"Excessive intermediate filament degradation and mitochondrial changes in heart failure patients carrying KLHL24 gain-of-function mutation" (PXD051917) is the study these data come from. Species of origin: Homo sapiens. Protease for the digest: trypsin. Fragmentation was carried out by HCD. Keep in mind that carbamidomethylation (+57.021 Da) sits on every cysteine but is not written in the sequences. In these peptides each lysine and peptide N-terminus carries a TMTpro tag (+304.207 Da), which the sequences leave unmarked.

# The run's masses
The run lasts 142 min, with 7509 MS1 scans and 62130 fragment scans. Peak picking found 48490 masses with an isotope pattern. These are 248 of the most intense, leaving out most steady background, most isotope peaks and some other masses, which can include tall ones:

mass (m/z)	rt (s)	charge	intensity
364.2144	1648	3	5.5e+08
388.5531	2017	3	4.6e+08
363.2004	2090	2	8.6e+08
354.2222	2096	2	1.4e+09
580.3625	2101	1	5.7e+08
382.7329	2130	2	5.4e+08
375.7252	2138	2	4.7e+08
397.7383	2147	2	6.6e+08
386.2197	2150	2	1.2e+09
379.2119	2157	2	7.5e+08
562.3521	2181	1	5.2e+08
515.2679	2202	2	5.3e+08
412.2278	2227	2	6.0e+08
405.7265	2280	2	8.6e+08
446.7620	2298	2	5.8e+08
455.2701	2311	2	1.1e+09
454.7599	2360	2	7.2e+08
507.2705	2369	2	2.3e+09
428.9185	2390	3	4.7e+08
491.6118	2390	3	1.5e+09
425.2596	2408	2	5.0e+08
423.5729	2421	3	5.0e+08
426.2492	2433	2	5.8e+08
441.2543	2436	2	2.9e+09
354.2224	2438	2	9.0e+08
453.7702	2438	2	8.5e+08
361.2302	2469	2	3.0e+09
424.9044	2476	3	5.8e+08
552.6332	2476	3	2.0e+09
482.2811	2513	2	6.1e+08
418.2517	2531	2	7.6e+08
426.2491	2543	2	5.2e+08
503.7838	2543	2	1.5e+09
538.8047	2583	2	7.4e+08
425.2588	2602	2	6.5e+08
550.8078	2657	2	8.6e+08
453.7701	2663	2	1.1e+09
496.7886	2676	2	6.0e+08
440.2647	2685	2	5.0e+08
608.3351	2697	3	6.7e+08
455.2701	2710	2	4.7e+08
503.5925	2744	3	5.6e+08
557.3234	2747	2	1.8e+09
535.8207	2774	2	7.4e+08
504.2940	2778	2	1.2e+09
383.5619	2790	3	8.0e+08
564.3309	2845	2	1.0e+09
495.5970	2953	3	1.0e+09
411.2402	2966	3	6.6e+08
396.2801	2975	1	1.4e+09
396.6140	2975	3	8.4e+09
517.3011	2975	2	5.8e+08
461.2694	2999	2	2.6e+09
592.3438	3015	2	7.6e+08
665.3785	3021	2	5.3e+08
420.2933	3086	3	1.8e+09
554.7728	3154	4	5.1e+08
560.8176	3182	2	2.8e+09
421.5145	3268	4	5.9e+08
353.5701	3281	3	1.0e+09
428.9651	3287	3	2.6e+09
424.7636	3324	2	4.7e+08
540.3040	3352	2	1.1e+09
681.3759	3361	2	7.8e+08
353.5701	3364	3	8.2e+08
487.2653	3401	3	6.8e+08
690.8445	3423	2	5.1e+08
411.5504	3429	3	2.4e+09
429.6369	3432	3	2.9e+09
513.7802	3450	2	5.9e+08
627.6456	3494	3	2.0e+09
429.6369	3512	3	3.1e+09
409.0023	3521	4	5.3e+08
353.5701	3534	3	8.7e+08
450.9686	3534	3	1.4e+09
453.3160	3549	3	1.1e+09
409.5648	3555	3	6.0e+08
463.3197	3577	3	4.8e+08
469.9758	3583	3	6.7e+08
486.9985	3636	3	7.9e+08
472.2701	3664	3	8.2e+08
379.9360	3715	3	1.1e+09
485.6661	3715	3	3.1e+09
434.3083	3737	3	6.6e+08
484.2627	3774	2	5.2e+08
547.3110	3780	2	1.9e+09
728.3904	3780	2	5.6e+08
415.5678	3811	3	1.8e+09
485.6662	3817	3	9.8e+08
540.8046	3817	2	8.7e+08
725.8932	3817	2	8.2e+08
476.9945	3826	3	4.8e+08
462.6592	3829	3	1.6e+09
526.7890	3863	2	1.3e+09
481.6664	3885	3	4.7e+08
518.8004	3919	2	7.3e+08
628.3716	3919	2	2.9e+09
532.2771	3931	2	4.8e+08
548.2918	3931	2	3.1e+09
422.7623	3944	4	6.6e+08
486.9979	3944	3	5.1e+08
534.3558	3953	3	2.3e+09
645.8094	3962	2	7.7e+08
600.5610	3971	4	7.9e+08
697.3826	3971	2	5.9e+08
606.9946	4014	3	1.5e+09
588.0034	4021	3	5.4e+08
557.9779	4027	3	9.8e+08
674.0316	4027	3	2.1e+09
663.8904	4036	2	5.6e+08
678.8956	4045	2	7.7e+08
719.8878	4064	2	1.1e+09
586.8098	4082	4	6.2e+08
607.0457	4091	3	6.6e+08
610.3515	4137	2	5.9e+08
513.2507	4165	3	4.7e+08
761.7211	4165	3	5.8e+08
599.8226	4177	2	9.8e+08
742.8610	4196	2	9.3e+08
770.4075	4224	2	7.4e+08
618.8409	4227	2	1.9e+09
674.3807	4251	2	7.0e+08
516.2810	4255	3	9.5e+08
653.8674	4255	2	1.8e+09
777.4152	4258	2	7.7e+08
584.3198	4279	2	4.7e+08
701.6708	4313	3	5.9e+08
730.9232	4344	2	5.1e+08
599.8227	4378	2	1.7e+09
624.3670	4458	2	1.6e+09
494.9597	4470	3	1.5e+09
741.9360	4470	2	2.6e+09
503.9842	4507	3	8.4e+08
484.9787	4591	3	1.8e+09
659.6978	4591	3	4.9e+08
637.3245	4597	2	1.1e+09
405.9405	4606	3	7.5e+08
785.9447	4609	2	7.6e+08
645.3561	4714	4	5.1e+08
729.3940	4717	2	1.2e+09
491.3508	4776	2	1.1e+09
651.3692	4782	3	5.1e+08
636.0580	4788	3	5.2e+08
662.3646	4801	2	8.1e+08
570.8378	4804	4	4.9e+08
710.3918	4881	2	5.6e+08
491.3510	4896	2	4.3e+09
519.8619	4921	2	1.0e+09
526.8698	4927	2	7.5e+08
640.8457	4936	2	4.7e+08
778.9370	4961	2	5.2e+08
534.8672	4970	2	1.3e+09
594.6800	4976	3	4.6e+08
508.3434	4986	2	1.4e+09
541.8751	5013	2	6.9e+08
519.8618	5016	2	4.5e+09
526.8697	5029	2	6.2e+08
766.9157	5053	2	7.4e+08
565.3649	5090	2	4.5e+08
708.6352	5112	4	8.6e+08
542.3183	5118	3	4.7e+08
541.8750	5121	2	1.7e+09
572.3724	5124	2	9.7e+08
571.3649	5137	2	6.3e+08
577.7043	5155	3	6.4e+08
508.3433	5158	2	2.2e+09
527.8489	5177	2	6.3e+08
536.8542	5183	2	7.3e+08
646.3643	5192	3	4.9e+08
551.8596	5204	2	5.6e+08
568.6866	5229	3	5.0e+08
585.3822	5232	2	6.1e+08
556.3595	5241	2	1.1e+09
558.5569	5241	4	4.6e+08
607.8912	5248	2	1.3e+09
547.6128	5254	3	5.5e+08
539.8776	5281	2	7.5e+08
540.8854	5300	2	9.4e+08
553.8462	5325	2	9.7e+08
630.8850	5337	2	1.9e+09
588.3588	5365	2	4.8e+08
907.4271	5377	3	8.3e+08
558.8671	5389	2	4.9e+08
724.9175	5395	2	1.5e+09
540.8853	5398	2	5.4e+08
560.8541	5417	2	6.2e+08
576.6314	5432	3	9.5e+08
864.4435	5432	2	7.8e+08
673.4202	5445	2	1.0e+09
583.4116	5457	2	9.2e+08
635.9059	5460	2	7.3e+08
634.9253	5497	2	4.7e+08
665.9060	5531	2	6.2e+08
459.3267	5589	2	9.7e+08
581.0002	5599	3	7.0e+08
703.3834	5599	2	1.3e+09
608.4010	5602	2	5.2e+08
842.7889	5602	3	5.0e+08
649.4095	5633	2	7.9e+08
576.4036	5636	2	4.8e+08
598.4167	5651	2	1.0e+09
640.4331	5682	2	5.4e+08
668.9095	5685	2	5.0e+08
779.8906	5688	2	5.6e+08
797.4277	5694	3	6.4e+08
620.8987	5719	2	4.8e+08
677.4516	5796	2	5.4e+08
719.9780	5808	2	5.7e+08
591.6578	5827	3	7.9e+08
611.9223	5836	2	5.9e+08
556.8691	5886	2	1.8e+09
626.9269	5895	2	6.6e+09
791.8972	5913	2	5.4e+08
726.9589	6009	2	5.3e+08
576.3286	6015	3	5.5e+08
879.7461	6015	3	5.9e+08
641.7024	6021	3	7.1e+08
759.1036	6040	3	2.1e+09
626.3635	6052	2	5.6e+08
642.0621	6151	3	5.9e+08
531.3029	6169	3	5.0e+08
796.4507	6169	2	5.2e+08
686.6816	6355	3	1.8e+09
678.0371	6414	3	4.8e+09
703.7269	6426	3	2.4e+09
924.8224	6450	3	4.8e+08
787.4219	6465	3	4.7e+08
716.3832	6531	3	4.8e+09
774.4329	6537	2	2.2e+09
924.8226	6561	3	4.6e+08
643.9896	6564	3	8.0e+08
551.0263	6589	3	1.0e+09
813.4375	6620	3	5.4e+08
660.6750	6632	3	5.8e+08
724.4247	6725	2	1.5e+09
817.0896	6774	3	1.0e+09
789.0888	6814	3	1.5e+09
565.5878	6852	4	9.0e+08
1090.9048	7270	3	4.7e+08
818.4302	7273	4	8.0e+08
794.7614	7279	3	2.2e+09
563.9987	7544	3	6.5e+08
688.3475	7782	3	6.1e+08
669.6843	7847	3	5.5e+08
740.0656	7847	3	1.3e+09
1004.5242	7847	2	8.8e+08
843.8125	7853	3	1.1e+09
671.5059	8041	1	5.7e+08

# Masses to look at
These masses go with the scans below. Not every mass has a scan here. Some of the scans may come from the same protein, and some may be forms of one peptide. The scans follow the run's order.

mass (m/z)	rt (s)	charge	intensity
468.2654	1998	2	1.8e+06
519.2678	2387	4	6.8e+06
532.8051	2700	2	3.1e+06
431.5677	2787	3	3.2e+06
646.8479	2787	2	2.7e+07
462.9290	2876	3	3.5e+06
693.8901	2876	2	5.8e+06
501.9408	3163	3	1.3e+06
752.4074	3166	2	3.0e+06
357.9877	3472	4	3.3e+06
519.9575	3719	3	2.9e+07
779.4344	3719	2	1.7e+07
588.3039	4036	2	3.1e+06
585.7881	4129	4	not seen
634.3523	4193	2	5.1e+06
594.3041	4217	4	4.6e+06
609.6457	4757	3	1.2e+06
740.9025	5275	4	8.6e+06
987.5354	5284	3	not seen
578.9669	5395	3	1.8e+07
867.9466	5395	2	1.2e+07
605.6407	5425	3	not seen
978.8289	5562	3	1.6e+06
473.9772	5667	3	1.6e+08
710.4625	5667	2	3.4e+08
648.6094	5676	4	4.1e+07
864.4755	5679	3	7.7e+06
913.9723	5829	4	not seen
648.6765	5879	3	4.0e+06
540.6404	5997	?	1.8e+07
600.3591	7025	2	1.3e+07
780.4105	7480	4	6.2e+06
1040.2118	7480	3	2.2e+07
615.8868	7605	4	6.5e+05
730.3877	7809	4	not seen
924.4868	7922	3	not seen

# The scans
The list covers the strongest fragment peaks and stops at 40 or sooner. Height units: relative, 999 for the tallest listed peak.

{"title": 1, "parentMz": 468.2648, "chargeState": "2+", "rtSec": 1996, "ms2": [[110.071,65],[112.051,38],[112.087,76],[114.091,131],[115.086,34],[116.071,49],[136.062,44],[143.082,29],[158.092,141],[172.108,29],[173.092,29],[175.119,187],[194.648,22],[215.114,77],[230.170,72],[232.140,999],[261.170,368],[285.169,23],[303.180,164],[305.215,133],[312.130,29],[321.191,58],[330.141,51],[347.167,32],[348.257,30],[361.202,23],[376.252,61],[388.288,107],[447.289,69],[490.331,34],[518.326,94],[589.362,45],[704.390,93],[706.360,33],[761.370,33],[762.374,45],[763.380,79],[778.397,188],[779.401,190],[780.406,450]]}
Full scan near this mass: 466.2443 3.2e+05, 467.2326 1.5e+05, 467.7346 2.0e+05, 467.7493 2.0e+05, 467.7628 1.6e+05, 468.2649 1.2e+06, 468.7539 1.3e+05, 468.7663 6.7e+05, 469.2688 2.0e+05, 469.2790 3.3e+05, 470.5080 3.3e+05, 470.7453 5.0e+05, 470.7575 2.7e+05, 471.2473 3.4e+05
Ion assignments: 175.119 y1, 232.140 y2, 347.167 y3, 376.252 b1, 447.289 b2, 518.326 b3, 589.362 b4, 704.390 b5, 158.092 y1-NH3, 215.114 y2-NH3, 330.141 y3-NH3, 348.257 a1, 490.331 a3, 115.086 AA-CO internal, 143.082 AA internal, 112.087 immonium R-NH3, 305.215 intact tag
Ranked matches:
#1 AAAADGR	confident

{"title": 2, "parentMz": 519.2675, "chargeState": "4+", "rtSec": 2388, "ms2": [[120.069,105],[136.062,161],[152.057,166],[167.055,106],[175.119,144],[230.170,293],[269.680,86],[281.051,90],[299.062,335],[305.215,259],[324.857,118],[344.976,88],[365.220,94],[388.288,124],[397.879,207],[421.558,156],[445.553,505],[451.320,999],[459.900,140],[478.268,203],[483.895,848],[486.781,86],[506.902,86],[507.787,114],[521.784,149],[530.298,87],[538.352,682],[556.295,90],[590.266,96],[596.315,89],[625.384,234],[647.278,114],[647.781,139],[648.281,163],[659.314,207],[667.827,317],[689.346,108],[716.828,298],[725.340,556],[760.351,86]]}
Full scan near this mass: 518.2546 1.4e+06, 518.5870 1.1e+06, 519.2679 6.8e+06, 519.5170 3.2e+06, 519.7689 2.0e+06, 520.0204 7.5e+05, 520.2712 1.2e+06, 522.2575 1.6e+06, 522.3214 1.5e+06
Ion assignments: 451.320 y1, 538.352 y2, 269.680 y2^2+, 625.384 y3, 486.781 b5^2+, 324.857 b5^3+, 530.298 b6^2+, 667.827 b8^2+, 445.553 b8^3+, 725.340 b9^2+, 483.895 b9^3+, 365.220 b3-NH3^2+, 478.268 b5-NH3^2+, 521.784 b6-NH3^2+, 659.314 b8-NH3^2+, 716.828 b9-NH3^2+, 305.215 intact tag
Ranked matches:
#1 RERPESCDDSSK	confident

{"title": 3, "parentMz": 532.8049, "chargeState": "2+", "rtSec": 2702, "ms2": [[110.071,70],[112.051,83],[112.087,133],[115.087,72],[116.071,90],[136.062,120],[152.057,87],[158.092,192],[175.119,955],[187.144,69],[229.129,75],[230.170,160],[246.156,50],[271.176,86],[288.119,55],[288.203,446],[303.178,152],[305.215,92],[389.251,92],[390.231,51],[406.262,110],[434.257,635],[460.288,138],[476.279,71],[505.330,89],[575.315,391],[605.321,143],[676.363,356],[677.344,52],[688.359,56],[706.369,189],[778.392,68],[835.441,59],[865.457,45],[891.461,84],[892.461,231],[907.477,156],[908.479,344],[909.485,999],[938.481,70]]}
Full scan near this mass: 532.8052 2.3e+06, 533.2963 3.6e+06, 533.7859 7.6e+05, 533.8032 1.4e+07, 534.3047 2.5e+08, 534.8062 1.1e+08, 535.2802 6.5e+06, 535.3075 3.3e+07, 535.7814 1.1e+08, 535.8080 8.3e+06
Ion assignments: 175.119 y1, 246.156 y2, 460.288 y4, 476.279 b2, 605.321 b3, 706.369 b4, 158.092 y1-NH3, 229.129 y2-NH3, 688.359 b4-H2O, 112.087 immonium R-NH3, 305.215 intact tag
Ranked matches:
#1 GNETIAR	likely
#2 GNETALR	unlikely
The evidence is split between these peptides.

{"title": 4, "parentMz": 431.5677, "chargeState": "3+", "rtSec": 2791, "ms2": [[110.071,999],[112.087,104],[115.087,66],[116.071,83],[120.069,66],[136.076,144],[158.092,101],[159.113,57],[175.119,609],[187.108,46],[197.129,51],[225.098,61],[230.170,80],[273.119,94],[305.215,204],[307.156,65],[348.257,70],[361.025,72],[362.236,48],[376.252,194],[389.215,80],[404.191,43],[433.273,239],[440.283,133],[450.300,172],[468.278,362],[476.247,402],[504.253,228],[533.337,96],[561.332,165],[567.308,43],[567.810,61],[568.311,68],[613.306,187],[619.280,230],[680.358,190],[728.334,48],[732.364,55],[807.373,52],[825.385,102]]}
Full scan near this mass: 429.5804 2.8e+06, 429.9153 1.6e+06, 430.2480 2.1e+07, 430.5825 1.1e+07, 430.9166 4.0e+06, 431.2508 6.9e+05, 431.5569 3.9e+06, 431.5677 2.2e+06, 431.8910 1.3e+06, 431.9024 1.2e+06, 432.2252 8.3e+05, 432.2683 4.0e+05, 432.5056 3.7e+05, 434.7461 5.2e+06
Ion assignments: 175.119 y1, 504.253 y4, 619.280 y5, 732.364 y6, 376.252 b1, 433.273 b2, 561.332 b3, 158.092 y1-NH3, 348.257 a1, 533.337 a3, 112.087 immonium R-NH3, 305.215 intact tag
Ranked matches:
#1 AGQLDSNQR	confident
Apparently also in the isolation window: YPDHSVDR (3+), giving 389.215 y3, 476.247 y4, 613.306 y5, 680.358 b3, 728.334 y6, 825.385 y7

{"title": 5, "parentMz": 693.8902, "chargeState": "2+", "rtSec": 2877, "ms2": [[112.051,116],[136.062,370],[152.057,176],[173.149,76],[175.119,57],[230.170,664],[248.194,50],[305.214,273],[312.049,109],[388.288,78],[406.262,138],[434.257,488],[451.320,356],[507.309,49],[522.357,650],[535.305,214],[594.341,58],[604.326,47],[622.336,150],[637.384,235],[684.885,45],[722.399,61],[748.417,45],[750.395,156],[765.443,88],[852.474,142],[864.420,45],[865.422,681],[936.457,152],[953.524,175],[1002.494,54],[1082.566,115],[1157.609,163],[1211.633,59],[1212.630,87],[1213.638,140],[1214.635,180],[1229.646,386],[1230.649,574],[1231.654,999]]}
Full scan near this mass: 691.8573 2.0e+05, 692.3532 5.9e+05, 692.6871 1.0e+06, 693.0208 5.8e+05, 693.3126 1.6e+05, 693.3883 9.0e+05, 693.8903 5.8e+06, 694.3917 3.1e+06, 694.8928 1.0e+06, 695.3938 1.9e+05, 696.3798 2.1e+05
Ion assignments: 451.320 y1, 522.357 y2, 637.384 y3, 765.443 y4, 852.474 y5, 953.524 y6, 434.257 b1, 535.305 b2, 622.336 b3, 750.395 b4, 865.422 b5, 936.457 b6, 748.417 y4-NH3, 604.326 b3-H2O, 406.262 a1, 507.309 a2, 594.341 a3, 722.399 a4, 684.885 precursor-H2O^2+, 305.214 intact tag
Ranked matches:
#1 ETSQDAK	confident

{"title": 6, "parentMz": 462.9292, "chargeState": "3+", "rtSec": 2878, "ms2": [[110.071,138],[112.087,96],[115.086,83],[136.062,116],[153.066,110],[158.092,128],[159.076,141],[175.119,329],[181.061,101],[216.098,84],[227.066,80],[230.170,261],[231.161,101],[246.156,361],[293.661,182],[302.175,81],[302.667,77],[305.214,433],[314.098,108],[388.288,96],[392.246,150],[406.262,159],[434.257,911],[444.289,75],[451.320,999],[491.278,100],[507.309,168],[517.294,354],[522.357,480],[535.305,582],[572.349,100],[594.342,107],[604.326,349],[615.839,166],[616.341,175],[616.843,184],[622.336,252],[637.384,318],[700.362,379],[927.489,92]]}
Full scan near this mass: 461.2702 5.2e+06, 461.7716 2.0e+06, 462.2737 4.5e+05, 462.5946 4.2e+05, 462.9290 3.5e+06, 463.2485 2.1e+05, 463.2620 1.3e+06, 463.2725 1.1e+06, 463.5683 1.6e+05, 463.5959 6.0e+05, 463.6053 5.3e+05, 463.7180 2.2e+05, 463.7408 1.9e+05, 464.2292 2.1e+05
Same neutral mass as scan 5, in a different charge state and at about the same time. Shared peaks include that scan's b1, b2, b3, y1, y2 and y3.
Ion assignments: 451.320 y1, 522.357 y2, 637.384 y3, 434.257 b1, 535.305 b2, 622.336 b3, 517.294 b2-H2O, 604.326 b3-H2O, 406.262 a1, 507.309 a2, 594.342 a3, 216.098 SQ internal, 305.214 intact tag
Ranked matches:
#1 ETSQDAK	confident

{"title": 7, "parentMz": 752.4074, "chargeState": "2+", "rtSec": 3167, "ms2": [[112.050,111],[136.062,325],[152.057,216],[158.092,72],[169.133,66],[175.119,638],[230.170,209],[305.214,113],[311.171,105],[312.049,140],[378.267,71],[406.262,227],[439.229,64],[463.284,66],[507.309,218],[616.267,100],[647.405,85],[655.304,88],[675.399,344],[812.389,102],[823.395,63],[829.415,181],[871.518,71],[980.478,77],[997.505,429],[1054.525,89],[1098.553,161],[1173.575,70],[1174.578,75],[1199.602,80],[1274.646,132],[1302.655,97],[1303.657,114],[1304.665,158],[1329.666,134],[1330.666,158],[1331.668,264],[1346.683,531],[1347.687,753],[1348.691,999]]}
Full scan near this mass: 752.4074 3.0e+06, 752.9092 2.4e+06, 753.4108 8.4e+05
Ion assignments: 175.119 y1, 829.415 y7, 997.505 y9, 1098.553 y10, 406.262 b1, 507.309 b2, 675.399 b4, 871.518 b6, 158.092 y1-NH3, 616.267 y5-NH3, 812.389 y7-NH3, 980.478 y9-NH3, 378.267 a1, 647.405 a4, 311.171 PVN internal, 439.229 PVNQ internal, 655.304 PVNQTD internal, 305.214 intact tag
Ranked matches:
#1 TTPAPVNQTDR	confident

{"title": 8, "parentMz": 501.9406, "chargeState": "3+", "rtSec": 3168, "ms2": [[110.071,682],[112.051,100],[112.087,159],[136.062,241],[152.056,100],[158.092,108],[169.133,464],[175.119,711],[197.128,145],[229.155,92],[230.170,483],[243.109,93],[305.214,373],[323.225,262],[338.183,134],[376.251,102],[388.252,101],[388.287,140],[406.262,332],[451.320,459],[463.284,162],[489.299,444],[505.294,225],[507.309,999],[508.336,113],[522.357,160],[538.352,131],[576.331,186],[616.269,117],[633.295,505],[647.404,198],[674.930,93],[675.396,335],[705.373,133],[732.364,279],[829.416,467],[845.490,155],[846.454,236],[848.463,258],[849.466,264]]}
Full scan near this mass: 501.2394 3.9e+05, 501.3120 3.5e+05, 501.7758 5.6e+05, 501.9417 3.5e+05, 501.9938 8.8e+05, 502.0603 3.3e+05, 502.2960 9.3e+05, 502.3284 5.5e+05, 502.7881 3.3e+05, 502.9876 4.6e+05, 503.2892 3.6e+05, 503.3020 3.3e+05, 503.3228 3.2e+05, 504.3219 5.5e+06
Same neutral mass as scan 7, at another charge and at about the same time. Recurring here: scan 7's b1, b2, b4, y1 and y7.
Ion assignments: 175.119 y1, 633.295 y5, 732.364 y6, 829.416 y7, 406.262 b1, 507.309 b2, 675.396 b4, 158.092 y1-NH3, 616.269 y5-NH3, 489.299 b2-H2O, 647.404 a4, 169.133 PV-CO internal, 197.128 PV internal, 243.109 NQ internal, 112.087 immonium R-NH3, 305.214 intact tag
Ranked matches:
#1 TTPAPVNQTDR	confident

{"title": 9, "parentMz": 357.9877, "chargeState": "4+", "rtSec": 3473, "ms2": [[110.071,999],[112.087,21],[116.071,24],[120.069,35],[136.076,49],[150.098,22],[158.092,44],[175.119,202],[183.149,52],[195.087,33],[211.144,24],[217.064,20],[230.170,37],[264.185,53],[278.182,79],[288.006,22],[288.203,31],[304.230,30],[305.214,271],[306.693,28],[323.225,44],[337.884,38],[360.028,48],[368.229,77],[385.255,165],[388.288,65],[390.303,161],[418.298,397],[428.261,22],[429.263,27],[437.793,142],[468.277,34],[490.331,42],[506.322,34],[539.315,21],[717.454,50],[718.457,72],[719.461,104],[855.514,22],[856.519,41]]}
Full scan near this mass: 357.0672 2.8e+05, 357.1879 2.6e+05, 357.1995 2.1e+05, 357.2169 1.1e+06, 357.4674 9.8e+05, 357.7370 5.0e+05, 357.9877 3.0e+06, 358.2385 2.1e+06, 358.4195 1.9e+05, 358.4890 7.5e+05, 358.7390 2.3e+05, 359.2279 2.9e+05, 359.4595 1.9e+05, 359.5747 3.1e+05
Ion assignments: 175.119 y1, 288.203 y2, 385.255 y3, 437.793 y5^2+, 506.322 y6^2+, 337.884 y6^3+, 418.298 b1, 278.182 b2^2+, 306.693 b3^2+, 158.092 y1-NH3, 368.229 y3-NH3, 390.303 a1, 183.149 PI-CO internal, 195.087 HG internal, 211.144 PI internal, 490.331 GK internal, 110.071 immonium H, 112.087 immonium R-NH3, 305.214 intact tag
Ranked matches:
#1 LHGKPIR	confident

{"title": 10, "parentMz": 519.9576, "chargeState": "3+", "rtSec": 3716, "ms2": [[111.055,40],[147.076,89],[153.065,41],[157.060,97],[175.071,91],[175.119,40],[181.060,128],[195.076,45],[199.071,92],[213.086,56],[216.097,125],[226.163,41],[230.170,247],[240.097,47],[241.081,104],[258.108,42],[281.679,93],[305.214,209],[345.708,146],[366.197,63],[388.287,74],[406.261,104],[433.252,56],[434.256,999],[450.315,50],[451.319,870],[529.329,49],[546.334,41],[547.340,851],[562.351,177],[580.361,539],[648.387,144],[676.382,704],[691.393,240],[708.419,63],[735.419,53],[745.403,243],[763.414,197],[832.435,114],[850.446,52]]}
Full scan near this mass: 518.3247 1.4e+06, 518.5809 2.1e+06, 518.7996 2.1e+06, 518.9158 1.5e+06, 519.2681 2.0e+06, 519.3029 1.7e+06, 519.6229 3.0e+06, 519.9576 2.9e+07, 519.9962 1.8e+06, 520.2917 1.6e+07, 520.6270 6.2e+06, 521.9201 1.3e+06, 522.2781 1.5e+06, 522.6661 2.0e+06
Ion assignments: 451.319 y1, 226.163 y1^2+, 580.361 y2, 708.419 y3, 434.256 b1, 547.340 b2, 676.382 b3, 763.414 b4, 850.446 b5, 562.351 y2-H2O, 281.679 y2-H2O^2+, 691.393 y3-NH3, 345.708 y3-H2O^2+, 529.329 b2-H2O, 745.403 b4-H2O, 832.435 b5-H2O, 406.261 a1, 648.387 a3, 735.419 a4, 147.076 SS-CO internal, 157.060 SS-H2O internal, 175.071 SS internal, 216.097 SQ internal, 240.097 QE-H2O internal, 258.108 QE internal, 305.214 intact tag
Ranked matches:
#1 ELESSQEK	confident

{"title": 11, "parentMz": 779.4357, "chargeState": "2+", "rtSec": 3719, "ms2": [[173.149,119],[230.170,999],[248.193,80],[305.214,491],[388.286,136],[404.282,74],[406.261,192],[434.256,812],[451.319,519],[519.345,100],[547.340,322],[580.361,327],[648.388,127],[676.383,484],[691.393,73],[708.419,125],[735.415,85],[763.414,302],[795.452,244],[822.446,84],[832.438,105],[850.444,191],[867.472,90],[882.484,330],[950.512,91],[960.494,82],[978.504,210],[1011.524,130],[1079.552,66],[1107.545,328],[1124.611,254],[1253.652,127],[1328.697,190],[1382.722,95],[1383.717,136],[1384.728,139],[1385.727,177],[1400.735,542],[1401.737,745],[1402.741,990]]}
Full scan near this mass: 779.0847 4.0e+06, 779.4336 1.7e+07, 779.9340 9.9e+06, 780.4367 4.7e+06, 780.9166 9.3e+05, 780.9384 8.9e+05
The same neutral mass as scan 10, in a different charge state and at about the same time. The peaks in common include scan 10's b1, b2, b3, b4, b5, y1, y2 and y3.
Ion assignments: 451.319 y1, 580.361 y2, 708.419 y3, 795.452 y4, 882.484 y5, 1011.524 y6, 1124.611 y7, 434.256 b1, 547.340 b2, 676.383 b3, 763.414 b4, 850.444 b5, 978.504 b6, 1107.545 b7, 691.393 y3-NH3, 832.438 b5-H2O, 960.494 b6-H2O, 406.261 a1, 519.345 a2, 648.388 a3, 735.415 a4, 822.446 a5, 950.512 a6, 1079.552 a7, 305.214 intact tag
Ranked matches:
#1 ELESSQEK	confident

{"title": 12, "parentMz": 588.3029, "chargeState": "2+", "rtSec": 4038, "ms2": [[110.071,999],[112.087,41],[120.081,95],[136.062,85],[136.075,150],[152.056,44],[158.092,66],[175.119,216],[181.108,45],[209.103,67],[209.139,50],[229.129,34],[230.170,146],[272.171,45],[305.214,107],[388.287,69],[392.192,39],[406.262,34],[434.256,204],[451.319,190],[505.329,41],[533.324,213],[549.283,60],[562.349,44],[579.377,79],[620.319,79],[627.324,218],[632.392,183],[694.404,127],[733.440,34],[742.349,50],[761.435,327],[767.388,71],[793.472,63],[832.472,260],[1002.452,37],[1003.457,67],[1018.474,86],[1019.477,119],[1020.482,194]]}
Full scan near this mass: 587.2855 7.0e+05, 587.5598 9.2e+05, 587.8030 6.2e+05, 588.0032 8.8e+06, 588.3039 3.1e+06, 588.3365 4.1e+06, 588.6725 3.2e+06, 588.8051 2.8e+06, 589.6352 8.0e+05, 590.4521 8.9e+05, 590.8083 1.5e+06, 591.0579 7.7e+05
Ion assignments: 175.119 y1, 627.324 y5, 742.349 y6, 434.256 b1, 549.283 b2, 620.319 b3, 767.388 b4, 158.092 y1-NH3, 229.129 y2-NH3, 392.192 y3-NH3, 406.262 a1, 112.087 immonium R-NH3, 120.081 immonium F, 136.075 immonium Y, 305.214 intact tag
Ranked matches:
#1 EDAFYAR	confident

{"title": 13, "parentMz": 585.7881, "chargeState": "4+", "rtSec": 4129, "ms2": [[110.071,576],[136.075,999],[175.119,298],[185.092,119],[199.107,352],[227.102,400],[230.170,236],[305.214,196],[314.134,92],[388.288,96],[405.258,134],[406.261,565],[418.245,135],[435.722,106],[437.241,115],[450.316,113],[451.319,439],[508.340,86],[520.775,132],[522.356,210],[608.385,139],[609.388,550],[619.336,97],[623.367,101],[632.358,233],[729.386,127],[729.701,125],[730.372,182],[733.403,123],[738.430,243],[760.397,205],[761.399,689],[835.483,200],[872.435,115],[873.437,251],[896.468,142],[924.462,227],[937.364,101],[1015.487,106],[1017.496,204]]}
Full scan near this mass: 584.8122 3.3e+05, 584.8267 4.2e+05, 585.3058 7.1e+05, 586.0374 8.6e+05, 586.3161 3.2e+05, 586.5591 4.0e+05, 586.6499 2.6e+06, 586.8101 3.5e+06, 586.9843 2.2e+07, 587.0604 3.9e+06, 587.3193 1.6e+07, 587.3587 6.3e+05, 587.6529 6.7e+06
Ion assignments: 175.119 y1, 937.364 y8, 619.336 b3, 435.722 b5^2+, 520.775 b7^2+, 110.071 immonium H, 305.214 intact tag
Ranked matches:
#1 QEGHNLGLLHGDMDQSER	probable

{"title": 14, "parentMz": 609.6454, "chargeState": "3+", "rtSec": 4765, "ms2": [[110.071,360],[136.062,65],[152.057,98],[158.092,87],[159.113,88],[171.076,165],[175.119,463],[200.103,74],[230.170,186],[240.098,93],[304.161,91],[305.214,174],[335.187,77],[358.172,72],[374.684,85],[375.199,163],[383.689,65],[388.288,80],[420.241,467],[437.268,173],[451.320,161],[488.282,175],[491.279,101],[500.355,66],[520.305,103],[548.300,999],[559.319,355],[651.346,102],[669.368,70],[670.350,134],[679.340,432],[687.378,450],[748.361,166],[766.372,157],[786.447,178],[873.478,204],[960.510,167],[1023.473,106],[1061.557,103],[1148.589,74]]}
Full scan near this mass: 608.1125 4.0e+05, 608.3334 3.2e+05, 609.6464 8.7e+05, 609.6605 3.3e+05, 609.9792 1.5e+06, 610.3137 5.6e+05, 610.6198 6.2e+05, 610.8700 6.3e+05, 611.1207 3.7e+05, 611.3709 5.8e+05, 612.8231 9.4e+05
Ion assignments: 175.119 y1, 304.161 y2, 375.199 y3, 488.282 y4, 559.319 y5, 687.378 y6, 786.447 y7, 873.478 y8, 960.510 y9, 1061.557 y10, 1148.589 y11, 420.241 b1, 548.300 b2, 679.340 b3, 766.372 b4, 158.092 y1-NH3, 358.172 y3-NH3, 669.368 y6-H2O, 670.350 y6-NH3, 335.187 y6-H2O^2+, 748.361 b4-H2O, 1023.473 b7-H2O, 520.305 a2, 651.346 a3, 200.103 QA internal, 305.214 intact tag
Ranked matches:
#1 DQMSTSSVQALAER	confident

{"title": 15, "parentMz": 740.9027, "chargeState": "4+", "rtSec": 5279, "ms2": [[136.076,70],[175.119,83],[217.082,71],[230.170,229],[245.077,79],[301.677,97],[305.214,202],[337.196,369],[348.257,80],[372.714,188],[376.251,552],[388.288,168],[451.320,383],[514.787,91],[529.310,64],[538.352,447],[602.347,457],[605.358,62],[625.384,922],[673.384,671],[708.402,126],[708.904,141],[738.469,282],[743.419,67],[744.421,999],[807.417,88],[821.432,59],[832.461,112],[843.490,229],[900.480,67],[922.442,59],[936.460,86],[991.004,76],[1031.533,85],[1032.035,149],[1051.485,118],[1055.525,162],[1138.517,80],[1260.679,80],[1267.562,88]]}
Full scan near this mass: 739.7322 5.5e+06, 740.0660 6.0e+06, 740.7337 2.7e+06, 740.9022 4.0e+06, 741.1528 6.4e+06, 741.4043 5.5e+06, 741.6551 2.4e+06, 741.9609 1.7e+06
Ion assignments: 451.320 y1, 538.352 y2, 625.384 y3, 738.469 y4, 376.251 b1, 602.347 b3, 673.384 b4, 744.421 b5, 843.490 b6, 832.461 b11^2+, 991.004 b14^2+, 1055.525 b15^2+, 348.257 a1, 217.082 SE internal, 245.077 ED internal, 605.358 DGK internal, 305.214 intact tag
Ranked matches:
#1 APEAAVSEDGKSDDELLSSK	confident

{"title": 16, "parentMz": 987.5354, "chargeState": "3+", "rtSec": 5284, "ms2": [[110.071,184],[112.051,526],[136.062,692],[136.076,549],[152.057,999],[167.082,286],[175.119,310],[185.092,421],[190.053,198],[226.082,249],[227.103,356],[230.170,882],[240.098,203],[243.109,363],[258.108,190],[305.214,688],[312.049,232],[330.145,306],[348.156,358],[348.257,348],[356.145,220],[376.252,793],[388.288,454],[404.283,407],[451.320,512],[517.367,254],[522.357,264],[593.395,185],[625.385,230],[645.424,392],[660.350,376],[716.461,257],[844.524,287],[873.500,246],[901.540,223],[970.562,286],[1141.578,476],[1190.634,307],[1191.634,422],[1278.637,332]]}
The same neutral mass as scan 15, in a different charge state and at about the same time. The peaks in common include scan 15's b1, y1 and y3.
Ion assignments: 451.320 y1, 625.385 y3, 376.252 b1, 348.257 a1, 305.214 intact tag
Ranked matches:
#1 APEAAVSEDGKSDDELLSSK	possible

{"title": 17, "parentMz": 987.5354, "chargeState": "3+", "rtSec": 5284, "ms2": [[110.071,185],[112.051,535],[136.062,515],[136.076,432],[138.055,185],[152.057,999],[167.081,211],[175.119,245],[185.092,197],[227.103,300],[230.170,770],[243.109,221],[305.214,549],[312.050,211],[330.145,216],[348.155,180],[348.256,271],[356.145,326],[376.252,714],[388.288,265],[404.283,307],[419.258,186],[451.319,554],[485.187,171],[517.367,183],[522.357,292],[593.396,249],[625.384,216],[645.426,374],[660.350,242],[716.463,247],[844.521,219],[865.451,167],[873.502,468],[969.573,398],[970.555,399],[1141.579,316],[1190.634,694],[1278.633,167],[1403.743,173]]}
The same neutral mass as scan 15, in a different charge state and at about the same time. The peaks in common include scan 15's b1, y1 and y3.
Ion assignments: 451.319 y1, 625.384 y3, 376.252 b1, 348.256 a1, 305.214 intact tag
Ranked matches:
#1 APEAAVSEDGKSDDELLSSK	possible

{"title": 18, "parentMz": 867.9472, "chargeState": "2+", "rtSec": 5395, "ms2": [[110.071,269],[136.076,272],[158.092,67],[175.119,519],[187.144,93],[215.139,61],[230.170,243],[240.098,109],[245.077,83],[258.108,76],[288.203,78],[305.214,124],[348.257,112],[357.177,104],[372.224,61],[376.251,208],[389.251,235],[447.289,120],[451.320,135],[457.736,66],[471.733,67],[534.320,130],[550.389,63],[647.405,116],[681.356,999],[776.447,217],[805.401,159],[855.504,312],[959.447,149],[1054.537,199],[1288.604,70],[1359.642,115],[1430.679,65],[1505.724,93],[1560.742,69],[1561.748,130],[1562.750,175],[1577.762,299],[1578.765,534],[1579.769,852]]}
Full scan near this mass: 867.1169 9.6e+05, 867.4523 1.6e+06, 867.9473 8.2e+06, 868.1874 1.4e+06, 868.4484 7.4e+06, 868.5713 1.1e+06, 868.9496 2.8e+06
Ion assignments: 175.119 y1, 288.203 y2, 389.251 y3, 681.356 y5, 959.447 y7, 1288.604 y10, 1359.642 y11, 376.251 b1, 447.289 b2, 534.320 b3, 647.405 b4, 776.447 b5, 1054.537 b7, 158.092 y1-NH3, 372.224 y3-NH3, 348.257 a1, 187.144 TI-CO internal, 215.139 TI internal, 136.076 immonium Y, 305.214 intact tag
Ranked matches:
#1 AASLEYDYETIR	confident

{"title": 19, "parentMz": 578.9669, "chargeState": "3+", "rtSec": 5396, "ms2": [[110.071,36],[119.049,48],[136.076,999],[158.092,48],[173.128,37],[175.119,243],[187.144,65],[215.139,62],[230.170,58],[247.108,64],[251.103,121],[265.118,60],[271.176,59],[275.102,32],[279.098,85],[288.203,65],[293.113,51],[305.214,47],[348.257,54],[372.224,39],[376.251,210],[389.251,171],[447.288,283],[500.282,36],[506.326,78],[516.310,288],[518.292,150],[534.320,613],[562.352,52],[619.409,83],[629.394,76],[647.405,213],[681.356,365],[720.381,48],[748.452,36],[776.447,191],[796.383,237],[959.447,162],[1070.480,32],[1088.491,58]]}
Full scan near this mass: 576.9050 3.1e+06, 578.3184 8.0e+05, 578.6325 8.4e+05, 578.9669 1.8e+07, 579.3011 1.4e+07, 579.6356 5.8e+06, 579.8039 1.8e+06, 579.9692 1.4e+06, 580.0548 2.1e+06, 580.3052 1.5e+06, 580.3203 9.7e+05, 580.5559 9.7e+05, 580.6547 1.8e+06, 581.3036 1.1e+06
The same neutral mass as scan 18, in a different charge state and at about the same time. Recurring here: scan 18's b3, b4, b5, y1, y2, y3, y5 and y7.
Ion assignments: 175.119 y1, 288.203 y2, 389.251 y3, 518.292 y4, 681.356 y5, 796.383 y6, 959.447 y7, 1088.491 y8, 376.251 b1, 447.288 b2, 534.320 b3, 647.405 b4, 776.447 b5, 158.092 y1-NH3, 271.176 y2-NH3, 372.224 y3-NH3, 500.282 y4-H2O, 1070.480 y8-H2O, 516.310 b3-H2O, 629.394 b4-H2O, 348.257 a1, 506.326 a3, 619.409 a4, 748.452 a5, 187.144 TI-CO internal, 215.139 TI internal, 251.103 YD-CO internal, 265.118 EY-CO internal, 275.102 EY-H2O internal, 279.098 YD internal, 293.113 EY internal, 136.076 immonium Y, 305.214 intact tag
Ranked matches:
#1 AASLEYDYETIR	confident

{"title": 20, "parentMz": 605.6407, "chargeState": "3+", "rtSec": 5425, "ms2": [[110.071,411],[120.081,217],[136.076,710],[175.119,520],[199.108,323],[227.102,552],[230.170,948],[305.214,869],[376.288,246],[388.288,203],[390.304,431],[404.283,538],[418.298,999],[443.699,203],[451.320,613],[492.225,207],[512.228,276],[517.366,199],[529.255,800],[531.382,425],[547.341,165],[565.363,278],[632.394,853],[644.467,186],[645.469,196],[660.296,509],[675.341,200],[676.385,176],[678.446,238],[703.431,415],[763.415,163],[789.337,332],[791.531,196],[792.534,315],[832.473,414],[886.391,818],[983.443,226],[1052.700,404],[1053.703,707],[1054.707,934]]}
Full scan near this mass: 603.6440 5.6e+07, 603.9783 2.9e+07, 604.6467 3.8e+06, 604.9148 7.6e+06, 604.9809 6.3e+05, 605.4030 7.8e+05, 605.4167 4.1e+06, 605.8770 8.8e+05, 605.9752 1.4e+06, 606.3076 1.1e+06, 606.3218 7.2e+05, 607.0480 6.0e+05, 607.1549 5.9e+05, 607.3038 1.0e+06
Ion assignments: 175.119 y1, 529.255 y4, 660.296 y5, 789.337 y6, 886.391 y7, 443.699 y7^2+, 983.443 y8, 492.225 y8^2+, 404.283 b1, 517.366 b2, 632.394 b3, 703.431 b4, 832.473 b5, 512.228 y4-NH3, 376.288 a1, 305.214 intact tag
Ranked matches:
#1 VLDAEPPEMPPCR	confident

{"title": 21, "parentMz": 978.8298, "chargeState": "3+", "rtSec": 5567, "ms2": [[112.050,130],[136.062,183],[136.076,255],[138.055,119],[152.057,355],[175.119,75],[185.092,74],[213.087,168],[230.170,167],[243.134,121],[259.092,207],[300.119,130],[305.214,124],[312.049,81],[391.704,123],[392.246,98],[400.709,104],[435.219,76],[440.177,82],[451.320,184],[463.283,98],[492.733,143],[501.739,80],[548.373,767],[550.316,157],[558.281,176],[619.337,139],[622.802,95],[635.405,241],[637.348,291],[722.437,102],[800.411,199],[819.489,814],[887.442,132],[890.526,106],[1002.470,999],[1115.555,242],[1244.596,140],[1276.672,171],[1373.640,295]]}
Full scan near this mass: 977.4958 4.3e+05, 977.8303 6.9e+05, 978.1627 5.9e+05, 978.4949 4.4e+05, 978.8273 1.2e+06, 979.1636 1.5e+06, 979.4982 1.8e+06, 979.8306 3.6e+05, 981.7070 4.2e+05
Ion assignments: 451.320 y1, 548.373 y2, 635.405 y3, 722.437 y4, 819.489 y5, 890.526 y6, 1276.672 y10, 392.246 b1, 463.283 b2, 550.316 b3, 637.348 b4, 800.411 b5, 887.442 b6, 1002.470 b7, 1115.555 b8, 1244.596 b9, 1373.640 b10, 619.337 b4-H2O, 185.092 PS internal, 213.087 PD internal, 243.134 IE internal, 259.092 EE internal, 300.119 PDS internal, 136.076 immonium Y, 305.214 intact tag
Ranked matches:
#1 SASSYSDIEEIATPDSSAPSSPK	confident

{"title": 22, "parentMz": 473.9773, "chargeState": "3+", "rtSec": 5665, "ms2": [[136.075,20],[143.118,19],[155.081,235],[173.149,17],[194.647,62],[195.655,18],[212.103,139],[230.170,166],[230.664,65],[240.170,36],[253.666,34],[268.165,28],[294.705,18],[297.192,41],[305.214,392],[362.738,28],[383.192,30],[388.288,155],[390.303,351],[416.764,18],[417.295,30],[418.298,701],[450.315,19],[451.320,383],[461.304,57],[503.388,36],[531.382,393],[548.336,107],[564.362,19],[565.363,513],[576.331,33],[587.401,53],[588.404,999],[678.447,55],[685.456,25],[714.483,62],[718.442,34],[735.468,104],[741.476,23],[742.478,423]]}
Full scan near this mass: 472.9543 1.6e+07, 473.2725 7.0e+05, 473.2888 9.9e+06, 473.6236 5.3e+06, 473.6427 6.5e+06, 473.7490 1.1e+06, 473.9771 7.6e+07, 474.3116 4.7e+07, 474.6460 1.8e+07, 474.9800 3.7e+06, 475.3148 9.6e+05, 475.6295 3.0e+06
Ion assignments: 451.320 y1, 565.363 y2, 678.447 y3, 735.468 y4, 416.764 y5^2+, 418.298 b1, 531.382 b2, 588.404 b3, 685.456 b4, 742.478 b5, 548.336 y2-NH3, 718.442 y4-NH3, 390.303 a1, 503.388 a2, 714.483 a5, 155.081 GP internal, 212.103 GPG internal, 268.165 LGP internal, 305.214 intact tag
Ranked matches:
#1 ILGPGLNK	confident

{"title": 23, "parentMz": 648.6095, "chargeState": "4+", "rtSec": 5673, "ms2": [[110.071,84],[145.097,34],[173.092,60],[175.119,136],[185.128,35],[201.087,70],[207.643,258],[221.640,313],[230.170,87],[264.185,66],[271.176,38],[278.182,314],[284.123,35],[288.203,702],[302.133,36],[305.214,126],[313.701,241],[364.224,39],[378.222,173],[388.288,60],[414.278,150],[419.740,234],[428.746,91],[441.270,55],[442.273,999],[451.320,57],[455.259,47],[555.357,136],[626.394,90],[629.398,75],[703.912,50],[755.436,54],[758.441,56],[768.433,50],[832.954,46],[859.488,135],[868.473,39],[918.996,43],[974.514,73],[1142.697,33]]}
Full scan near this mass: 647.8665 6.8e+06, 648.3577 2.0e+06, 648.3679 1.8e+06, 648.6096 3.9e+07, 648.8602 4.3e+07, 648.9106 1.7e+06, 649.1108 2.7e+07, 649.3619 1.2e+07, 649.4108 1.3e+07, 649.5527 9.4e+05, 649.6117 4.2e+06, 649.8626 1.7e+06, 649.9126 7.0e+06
Ion assignments: 175.119 y1, 288.203 y2, 629.398 y5, 758.441 y6, 859.488 y7, 974.514 y8, 703.912 y9^2+, 768.433 y10^2+, 832.954 y11^2+, 868.473 y12^2+, 918.996 y13^2+, 442.273 b1, 221.640 b1^2+, 555.357 b2, 278.182 b2^2+, 626.394 b3, 313.701 b3^2+, 755.436 b4, 378.222 b4^2+, 428.746 b5^2+, 271.176 y2-NH3, 419.740 b5-H2O^2+, 455.259 b6-H2O^2+, 414.278 a1, 145.097 TA-CO internal, 173.092 TA internal, 185.128 LA internal, 201.087 AE internal, 284.123 AET-H2O internal, 302.133 AET internal, 110.071 immonium H, 305.214 intact tag
Ranked matches:
#1 HLAETAEEKDTELLDLR	confident

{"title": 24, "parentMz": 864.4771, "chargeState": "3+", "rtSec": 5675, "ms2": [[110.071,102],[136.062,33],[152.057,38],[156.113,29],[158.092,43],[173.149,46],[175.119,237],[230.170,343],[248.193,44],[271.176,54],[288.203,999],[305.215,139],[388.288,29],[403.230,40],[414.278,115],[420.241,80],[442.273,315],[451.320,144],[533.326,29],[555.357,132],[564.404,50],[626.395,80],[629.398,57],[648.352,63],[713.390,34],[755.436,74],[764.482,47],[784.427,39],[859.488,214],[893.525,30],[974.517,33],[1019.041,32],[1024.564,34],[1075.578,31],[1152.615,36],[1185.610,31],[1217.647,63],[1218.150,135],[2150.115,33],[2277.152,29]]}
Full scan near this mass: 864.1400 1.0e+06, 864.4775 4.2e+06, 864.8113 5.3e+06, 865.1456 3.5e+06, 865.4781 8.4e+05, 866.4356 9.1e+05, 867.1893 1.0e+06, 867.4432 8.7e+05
The same neutral mass as scan 23, at another charge and at about the same time. The peaks in common include scan 23's b2, b3, b4, y1, y2, y5, y7 and y8.
Ion assignments: 175.119 y1, 288.203 y2, 403.230 y3, 629.398 y5, 859.488 y7, 974.517 y8, 1019.041 y15^2+, 1075.578 y16^2+, 442.273 b1, 555.357 b2, 626.395 b3, 755.436 b4, 1185.610 b8, 1152.615 b15^2+, 158.092 y1-NH3, 271.176 y2-NH3, 414.278 a1, 110.071 immonium H, 305.215 intact tag
Ranked matches:
#1 HLAETAEEKDTELLDLR	confident

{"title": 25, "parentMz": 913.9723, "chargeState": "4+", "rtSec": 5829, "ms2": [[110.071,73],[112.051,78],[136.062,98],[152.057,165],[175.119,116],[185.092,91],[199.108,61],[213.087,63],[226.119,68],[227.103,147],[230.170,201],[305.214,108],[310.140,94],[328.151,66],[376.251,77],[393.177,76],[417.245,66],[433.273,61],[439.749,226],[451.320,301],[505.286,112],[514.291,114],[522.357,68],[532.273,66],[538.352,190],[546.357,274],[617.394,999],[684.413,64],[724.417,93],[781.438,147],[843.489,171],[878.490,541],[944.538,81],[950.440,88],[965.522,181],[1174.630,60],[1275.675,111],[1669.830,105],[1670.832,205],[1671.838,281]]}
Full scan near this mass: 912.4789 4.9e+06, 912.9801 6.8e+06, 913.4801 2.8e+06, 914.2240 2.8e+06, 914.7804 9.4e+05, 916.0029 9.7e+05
Ion assignments: 451.320 y1, 538.352 y2, 724.417 y4, 781.438 y5, 878.490 y6, 439.749 y6^2+, 965.522 y7, 376.251 b1, 433.273 b2, 546.357 b3, 617.394 b4, 843.489 b6, 944.538 b7, 1174.630 b9, 1275.675 b10, 185.092 SP internal, 199.108 TP internal, 226.119 PAG internal, 227.103 PE internal, 310.140 PET-H2O internal, 328.151 PET internal, 305.214 intact tag
Ranked matches:
#1 AGLAPETTETPAGASETAQATDLSLSPGGESK	probable

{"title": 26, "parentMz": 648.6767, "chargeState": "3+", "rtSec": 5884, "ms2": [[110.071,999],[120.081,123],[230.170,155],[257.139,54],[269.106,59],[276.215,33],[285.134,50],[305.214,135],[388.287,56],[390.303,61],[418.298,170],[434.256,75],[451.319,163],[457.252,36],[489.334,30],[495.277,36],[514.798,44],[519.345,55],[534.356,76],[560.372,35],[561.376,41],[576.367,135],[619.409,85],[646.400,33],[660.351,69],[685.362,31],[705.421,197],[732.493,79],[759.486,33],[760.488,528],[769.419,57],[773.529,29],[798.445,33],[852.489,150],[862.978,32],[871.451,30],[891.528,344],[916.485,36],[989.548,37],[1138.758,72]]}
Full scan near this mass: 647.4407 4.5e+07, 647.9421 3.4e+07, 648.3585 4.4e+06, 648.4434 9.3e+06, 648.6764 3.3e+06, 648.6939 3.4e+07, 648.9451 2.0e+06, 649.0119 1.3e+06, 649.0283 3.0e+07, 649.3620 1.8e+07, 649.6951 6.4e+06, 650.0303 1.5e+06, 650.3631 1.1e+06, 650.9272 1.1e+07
Ion assignments: 457.252 y4, 685.362 y6, 798.445 y7, 434.256 b1, 660.351 b3, 871.451 b5, 120.081 immonium F, 305.214 intact tag
Ranked matches:
#1 EPEPNFQLLDNPAR	probable
Apparently also in the isolation window: LTGAIMHFGNM[+15.9949]K (3+), giving 451.319 y1, 519.345 b2, 576.367 b3, 760.488 b5, 769.419 y4, 891.528 b6, 916.485 y5

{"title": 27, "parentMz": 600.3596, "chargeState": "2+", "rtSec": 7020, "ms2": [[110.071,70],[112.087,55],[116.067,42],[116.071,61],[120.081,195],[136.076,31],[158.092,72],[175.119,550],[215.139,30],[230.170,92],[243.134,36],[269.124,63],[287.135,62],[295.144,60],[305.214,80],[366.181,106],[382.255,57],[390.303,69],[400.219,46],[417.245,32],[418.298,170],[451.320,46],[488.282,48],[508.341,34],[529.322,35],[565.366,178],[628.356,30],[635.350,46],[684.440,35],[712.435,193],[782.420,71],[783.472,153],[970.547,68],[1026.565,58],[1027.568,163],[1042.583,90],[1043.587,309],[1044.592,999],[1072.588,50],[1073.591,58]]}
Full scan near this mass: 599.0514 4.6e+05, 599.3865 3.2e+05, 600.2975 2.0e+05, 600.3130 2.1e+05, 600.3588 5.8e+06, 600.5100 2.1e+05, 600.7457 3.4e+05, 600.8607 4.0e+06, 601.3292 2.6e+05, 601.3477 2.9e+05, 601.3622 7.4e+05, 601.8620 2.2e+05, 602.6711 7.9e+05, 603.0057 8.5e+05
Ion assignments: 175.119 y1, 417.245 y3, 488.282 y4, 635.350 y5, 782.420 y6, 418.298 b1, 565.366 b2, 712.435 b3, 783.472 b4, 158.092 y1-NH3, 287.135 y2-NH3, 400.219 y3-NH3, 390.303 a1, 684.440 a3, 215.139 LE-CO internal, 243.134 LE internal, 295.144 FF internal, 366.181 FFA internal, 112.087 immonium R-NH3, 120.081 immonium F, 305.214 intact tag
Ranked matches:
#1 LFFALER	confident

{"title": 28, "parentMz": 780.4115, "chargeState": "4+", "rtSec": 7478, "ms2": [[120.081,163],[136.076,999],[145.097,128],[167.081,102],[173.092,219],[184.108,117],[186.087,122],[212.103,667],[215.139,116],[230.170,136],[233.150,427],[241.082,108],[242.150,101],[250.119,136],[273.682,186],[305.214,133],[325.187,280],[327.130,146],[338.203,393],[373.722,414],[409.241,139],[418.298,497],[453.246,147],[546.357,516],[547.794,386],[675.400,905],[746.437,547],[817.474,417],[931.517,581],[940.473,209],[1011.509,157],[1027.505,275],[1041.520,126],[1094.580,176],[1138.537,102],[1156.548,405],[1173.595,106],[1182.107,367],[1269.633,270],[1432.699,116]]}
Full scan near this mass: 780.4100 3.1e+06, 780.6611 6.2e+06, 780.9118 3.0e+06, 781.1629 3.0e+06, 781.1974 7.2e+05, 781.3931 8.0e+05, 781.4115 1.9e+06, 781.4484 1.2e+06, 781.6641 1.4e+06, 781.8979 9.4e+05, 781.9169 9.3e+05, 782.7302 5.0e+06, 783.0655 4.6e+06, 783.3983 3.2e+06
Ion assignments: 233.150 y2, 418.298 b1, 546.357 b2, 675.400 b3, 746.437 b4, 817.474 b5, 931.517 b6, 1094.580 b7, 1011.509 b15^2+, 1182.107 b18^2+, 215.139 y2-H2O, 1173.595 b18-NH3^2+, 145.097 AT-CO internal, 173.092 AT internal, 184.108 PN-CO internal, 186.087 AN internal, 212.103 PN internal, 242.150 LQ internal, 325.187 PNL internal, 327.130 DPN internal, 453.246 PNLQ internal, 136.076 immonium Y, 305.214 intact tag
Ranked matches:
#1 LQEAANYIESPDRETILDPNLQATL	probable

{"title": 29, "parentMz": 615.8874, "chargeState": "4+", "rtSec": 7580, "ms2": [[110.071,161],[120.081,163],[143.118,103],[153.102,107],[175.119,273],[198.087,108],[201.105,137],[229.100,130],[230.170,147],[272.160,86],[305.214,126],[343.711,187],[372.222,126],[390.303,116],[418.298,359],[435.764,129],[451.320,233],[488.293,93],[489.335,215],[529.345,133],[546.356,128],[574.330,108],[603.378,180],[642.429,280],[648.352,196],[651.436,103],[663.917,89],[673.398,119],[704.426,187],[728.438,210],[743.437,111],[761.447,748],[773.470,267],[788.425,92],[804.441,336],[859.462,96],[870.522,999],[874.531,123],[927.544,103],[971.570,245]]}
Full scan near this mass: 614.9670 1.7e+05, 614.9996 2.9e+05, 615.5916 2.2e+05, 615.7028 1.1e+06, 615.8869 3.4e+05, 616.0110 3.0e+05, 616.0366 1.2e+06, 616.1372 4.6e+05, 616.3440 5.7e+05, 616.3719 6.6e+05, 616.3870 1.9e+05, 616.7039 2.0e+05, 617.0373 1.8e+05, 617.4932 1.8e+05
Ion assignments: 451.320 y1, 651.436 y3, 663.917 b6^2+, 728.438 b7^2+, 120.081 immonium F, 305.214 intact tag
Ranked matches:
#1 KFLETVELQISLK	probable

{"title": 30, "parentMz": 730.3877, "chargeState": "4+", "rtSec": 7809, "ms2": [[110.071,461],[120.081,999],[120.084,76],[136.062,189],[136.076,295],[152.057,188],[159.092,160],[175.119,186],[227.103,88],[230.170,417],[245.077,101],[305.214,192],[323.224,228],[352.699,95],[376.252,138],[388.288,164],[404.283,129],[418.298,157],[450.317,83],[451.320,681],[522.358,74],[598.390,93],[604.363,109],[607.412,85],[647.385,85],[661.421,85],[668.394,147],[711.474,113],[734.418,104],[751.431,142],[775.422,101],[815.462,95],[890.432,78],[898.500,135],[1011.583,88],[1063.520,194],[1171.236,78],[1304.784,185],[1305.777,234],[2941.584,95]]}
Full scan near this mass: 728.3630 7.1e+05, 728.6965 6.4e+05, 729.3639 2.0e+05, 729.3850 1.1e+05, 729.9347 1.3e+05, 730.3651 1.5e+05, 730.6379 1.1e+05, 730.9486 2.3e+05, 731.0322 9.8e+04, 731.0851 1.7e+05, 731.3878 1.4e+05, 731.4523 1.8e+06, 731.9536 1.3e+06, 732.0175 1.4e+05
Ion assignments: -
Ranked matches: unassigned

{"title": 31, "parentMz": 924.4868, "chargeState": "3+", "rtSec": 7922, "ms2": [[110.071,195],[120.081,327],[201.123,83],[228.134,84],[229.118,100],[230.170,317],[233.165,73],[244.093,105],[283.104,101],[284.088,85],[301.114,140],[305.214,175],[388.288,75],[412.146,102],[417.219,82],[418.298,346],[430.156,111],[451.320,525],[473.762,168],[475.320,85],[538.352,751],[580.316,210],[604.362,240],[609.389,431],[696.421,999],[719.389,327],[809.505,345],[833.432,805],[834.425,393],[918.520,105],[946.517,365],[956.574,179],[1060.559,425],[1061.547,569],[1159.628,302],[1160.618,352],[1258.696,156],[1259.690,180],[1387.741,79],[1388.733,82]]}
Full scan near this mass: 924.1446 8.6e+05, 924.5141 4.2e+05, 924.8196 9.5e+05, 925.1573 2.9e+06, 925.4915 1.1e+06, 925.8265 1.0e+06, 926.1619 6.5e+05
Ion assignments: -
Ranked matches: none found

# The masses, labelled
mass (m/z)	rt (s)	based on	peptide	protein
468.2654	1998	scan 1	AAAADGR	NAV1 (or a close relative)
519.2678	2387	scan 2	RERPESCDDSSK	NAV1
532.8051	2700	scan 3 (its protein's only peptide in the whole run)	GNETIAR (uncertain)	DENND5B, if the peptide is right (rests on one peptide)
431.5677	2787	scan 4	AGQLDSNQR	NAV1
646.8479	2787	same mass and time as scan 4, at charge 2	AGQLDSNQR	NAV1
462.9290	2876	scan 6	ETSQDAK	KIF1C
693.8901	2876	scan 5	ETSQDAK	KIF1C
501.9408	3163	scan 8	TTPAPVNQTDR	NAV1
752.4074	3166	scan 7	TTPAPVNQTDR	NAV1
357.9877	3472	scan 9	LHGKPIR	PTBP1
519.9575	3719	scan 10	ELESSQEK	NAV1
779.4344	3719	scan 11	ELESSQEK	NAV1
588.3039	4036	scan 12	EDAFYAR	MBOAT7
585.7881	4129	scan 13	QEGHNLGLLHGDMDQSER	DDX42
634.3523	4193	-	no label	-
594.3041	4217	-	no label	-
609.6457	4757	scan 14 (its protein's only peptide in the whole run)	DQMSTSSVQALAER	STX6 (rests on one peptide)
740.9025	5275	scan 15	APEAAVSEDGKSDDELLSSK	NAV1
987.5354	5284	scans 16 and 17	APEAAVSEDGKSDDELLSSK (uncertain)	NAV1, if the peptide is right
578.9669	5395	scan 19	AASLEYDYETIR	MBOAT7
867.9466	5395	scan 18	AASLEYDYETIR	MBOAT7
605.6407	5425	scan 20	VLDAEPPEMPPCR	NAV1
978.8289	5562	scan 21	SASSYSDIEEIATPDSSAPSSPK	NAV1
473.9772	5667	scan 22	ILGPGLNK	RPL10A
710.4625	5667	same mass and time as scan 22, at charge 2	ILGPGLNK	RPL10A
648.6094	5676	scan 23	HLAETAEEKDTELLDLR	NAV1
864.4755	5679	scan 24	HLAETAEEKDTELLDLR	NAV1
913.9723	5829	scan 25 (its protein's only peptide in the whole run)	AGLAPETTETPAGASETAQATDLSLSPGGESK	PRRT2 (rests on one peptide)
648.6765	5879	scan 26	EPEPNFQLLDNPAR	PSMD1
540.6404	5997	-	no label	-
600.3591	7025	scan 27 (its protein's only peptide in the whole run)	LFFALER	RSPO3 (rests on one peptide)
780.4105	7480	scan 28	LQEAANYIESPDRETILDPNLQATL	NAV1
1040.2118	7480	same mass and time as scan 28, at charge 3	LQEAANYIESPDRETILDPNLQATL	NAV1
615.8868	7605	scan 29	KFLETVELQISLK	RPL10A
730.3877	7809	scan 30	no label	-
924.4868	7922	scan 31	no label	-

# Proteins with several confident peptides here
- Scans 1, 2, 4, 7, 8, 10, 11, 15, 20, 21, 23, 24 and 28: 10 peptides of Neuron navigator 1 (NAV1, Q8NEY1). These scans cover residues 34-40, 188-207, 502-513, 726-736, 930-938, 1089-1096, 1127-1143, 1233-1255, 1497-1509 and 1853-1877 of its 1877 residues. 1 of the peptides could also come from a close relative. Scans 16 and 17 may belong here too.
- Scans 12, 18 and 19: 2 peptides of Membrane-bound acylglycerophosphatidylinositol O-acyltransferase MBOAT7 (MBOAT7, Q96N66). These scans cover residues 219-225 and 289-300 of its 472 residues.
- Scans 22 and 29: 2 peptides of Large ribosomal subunit protein uL1 (RPL10A, P62906). These scans cover residues 27-39 and 123-130 of its 217 residues.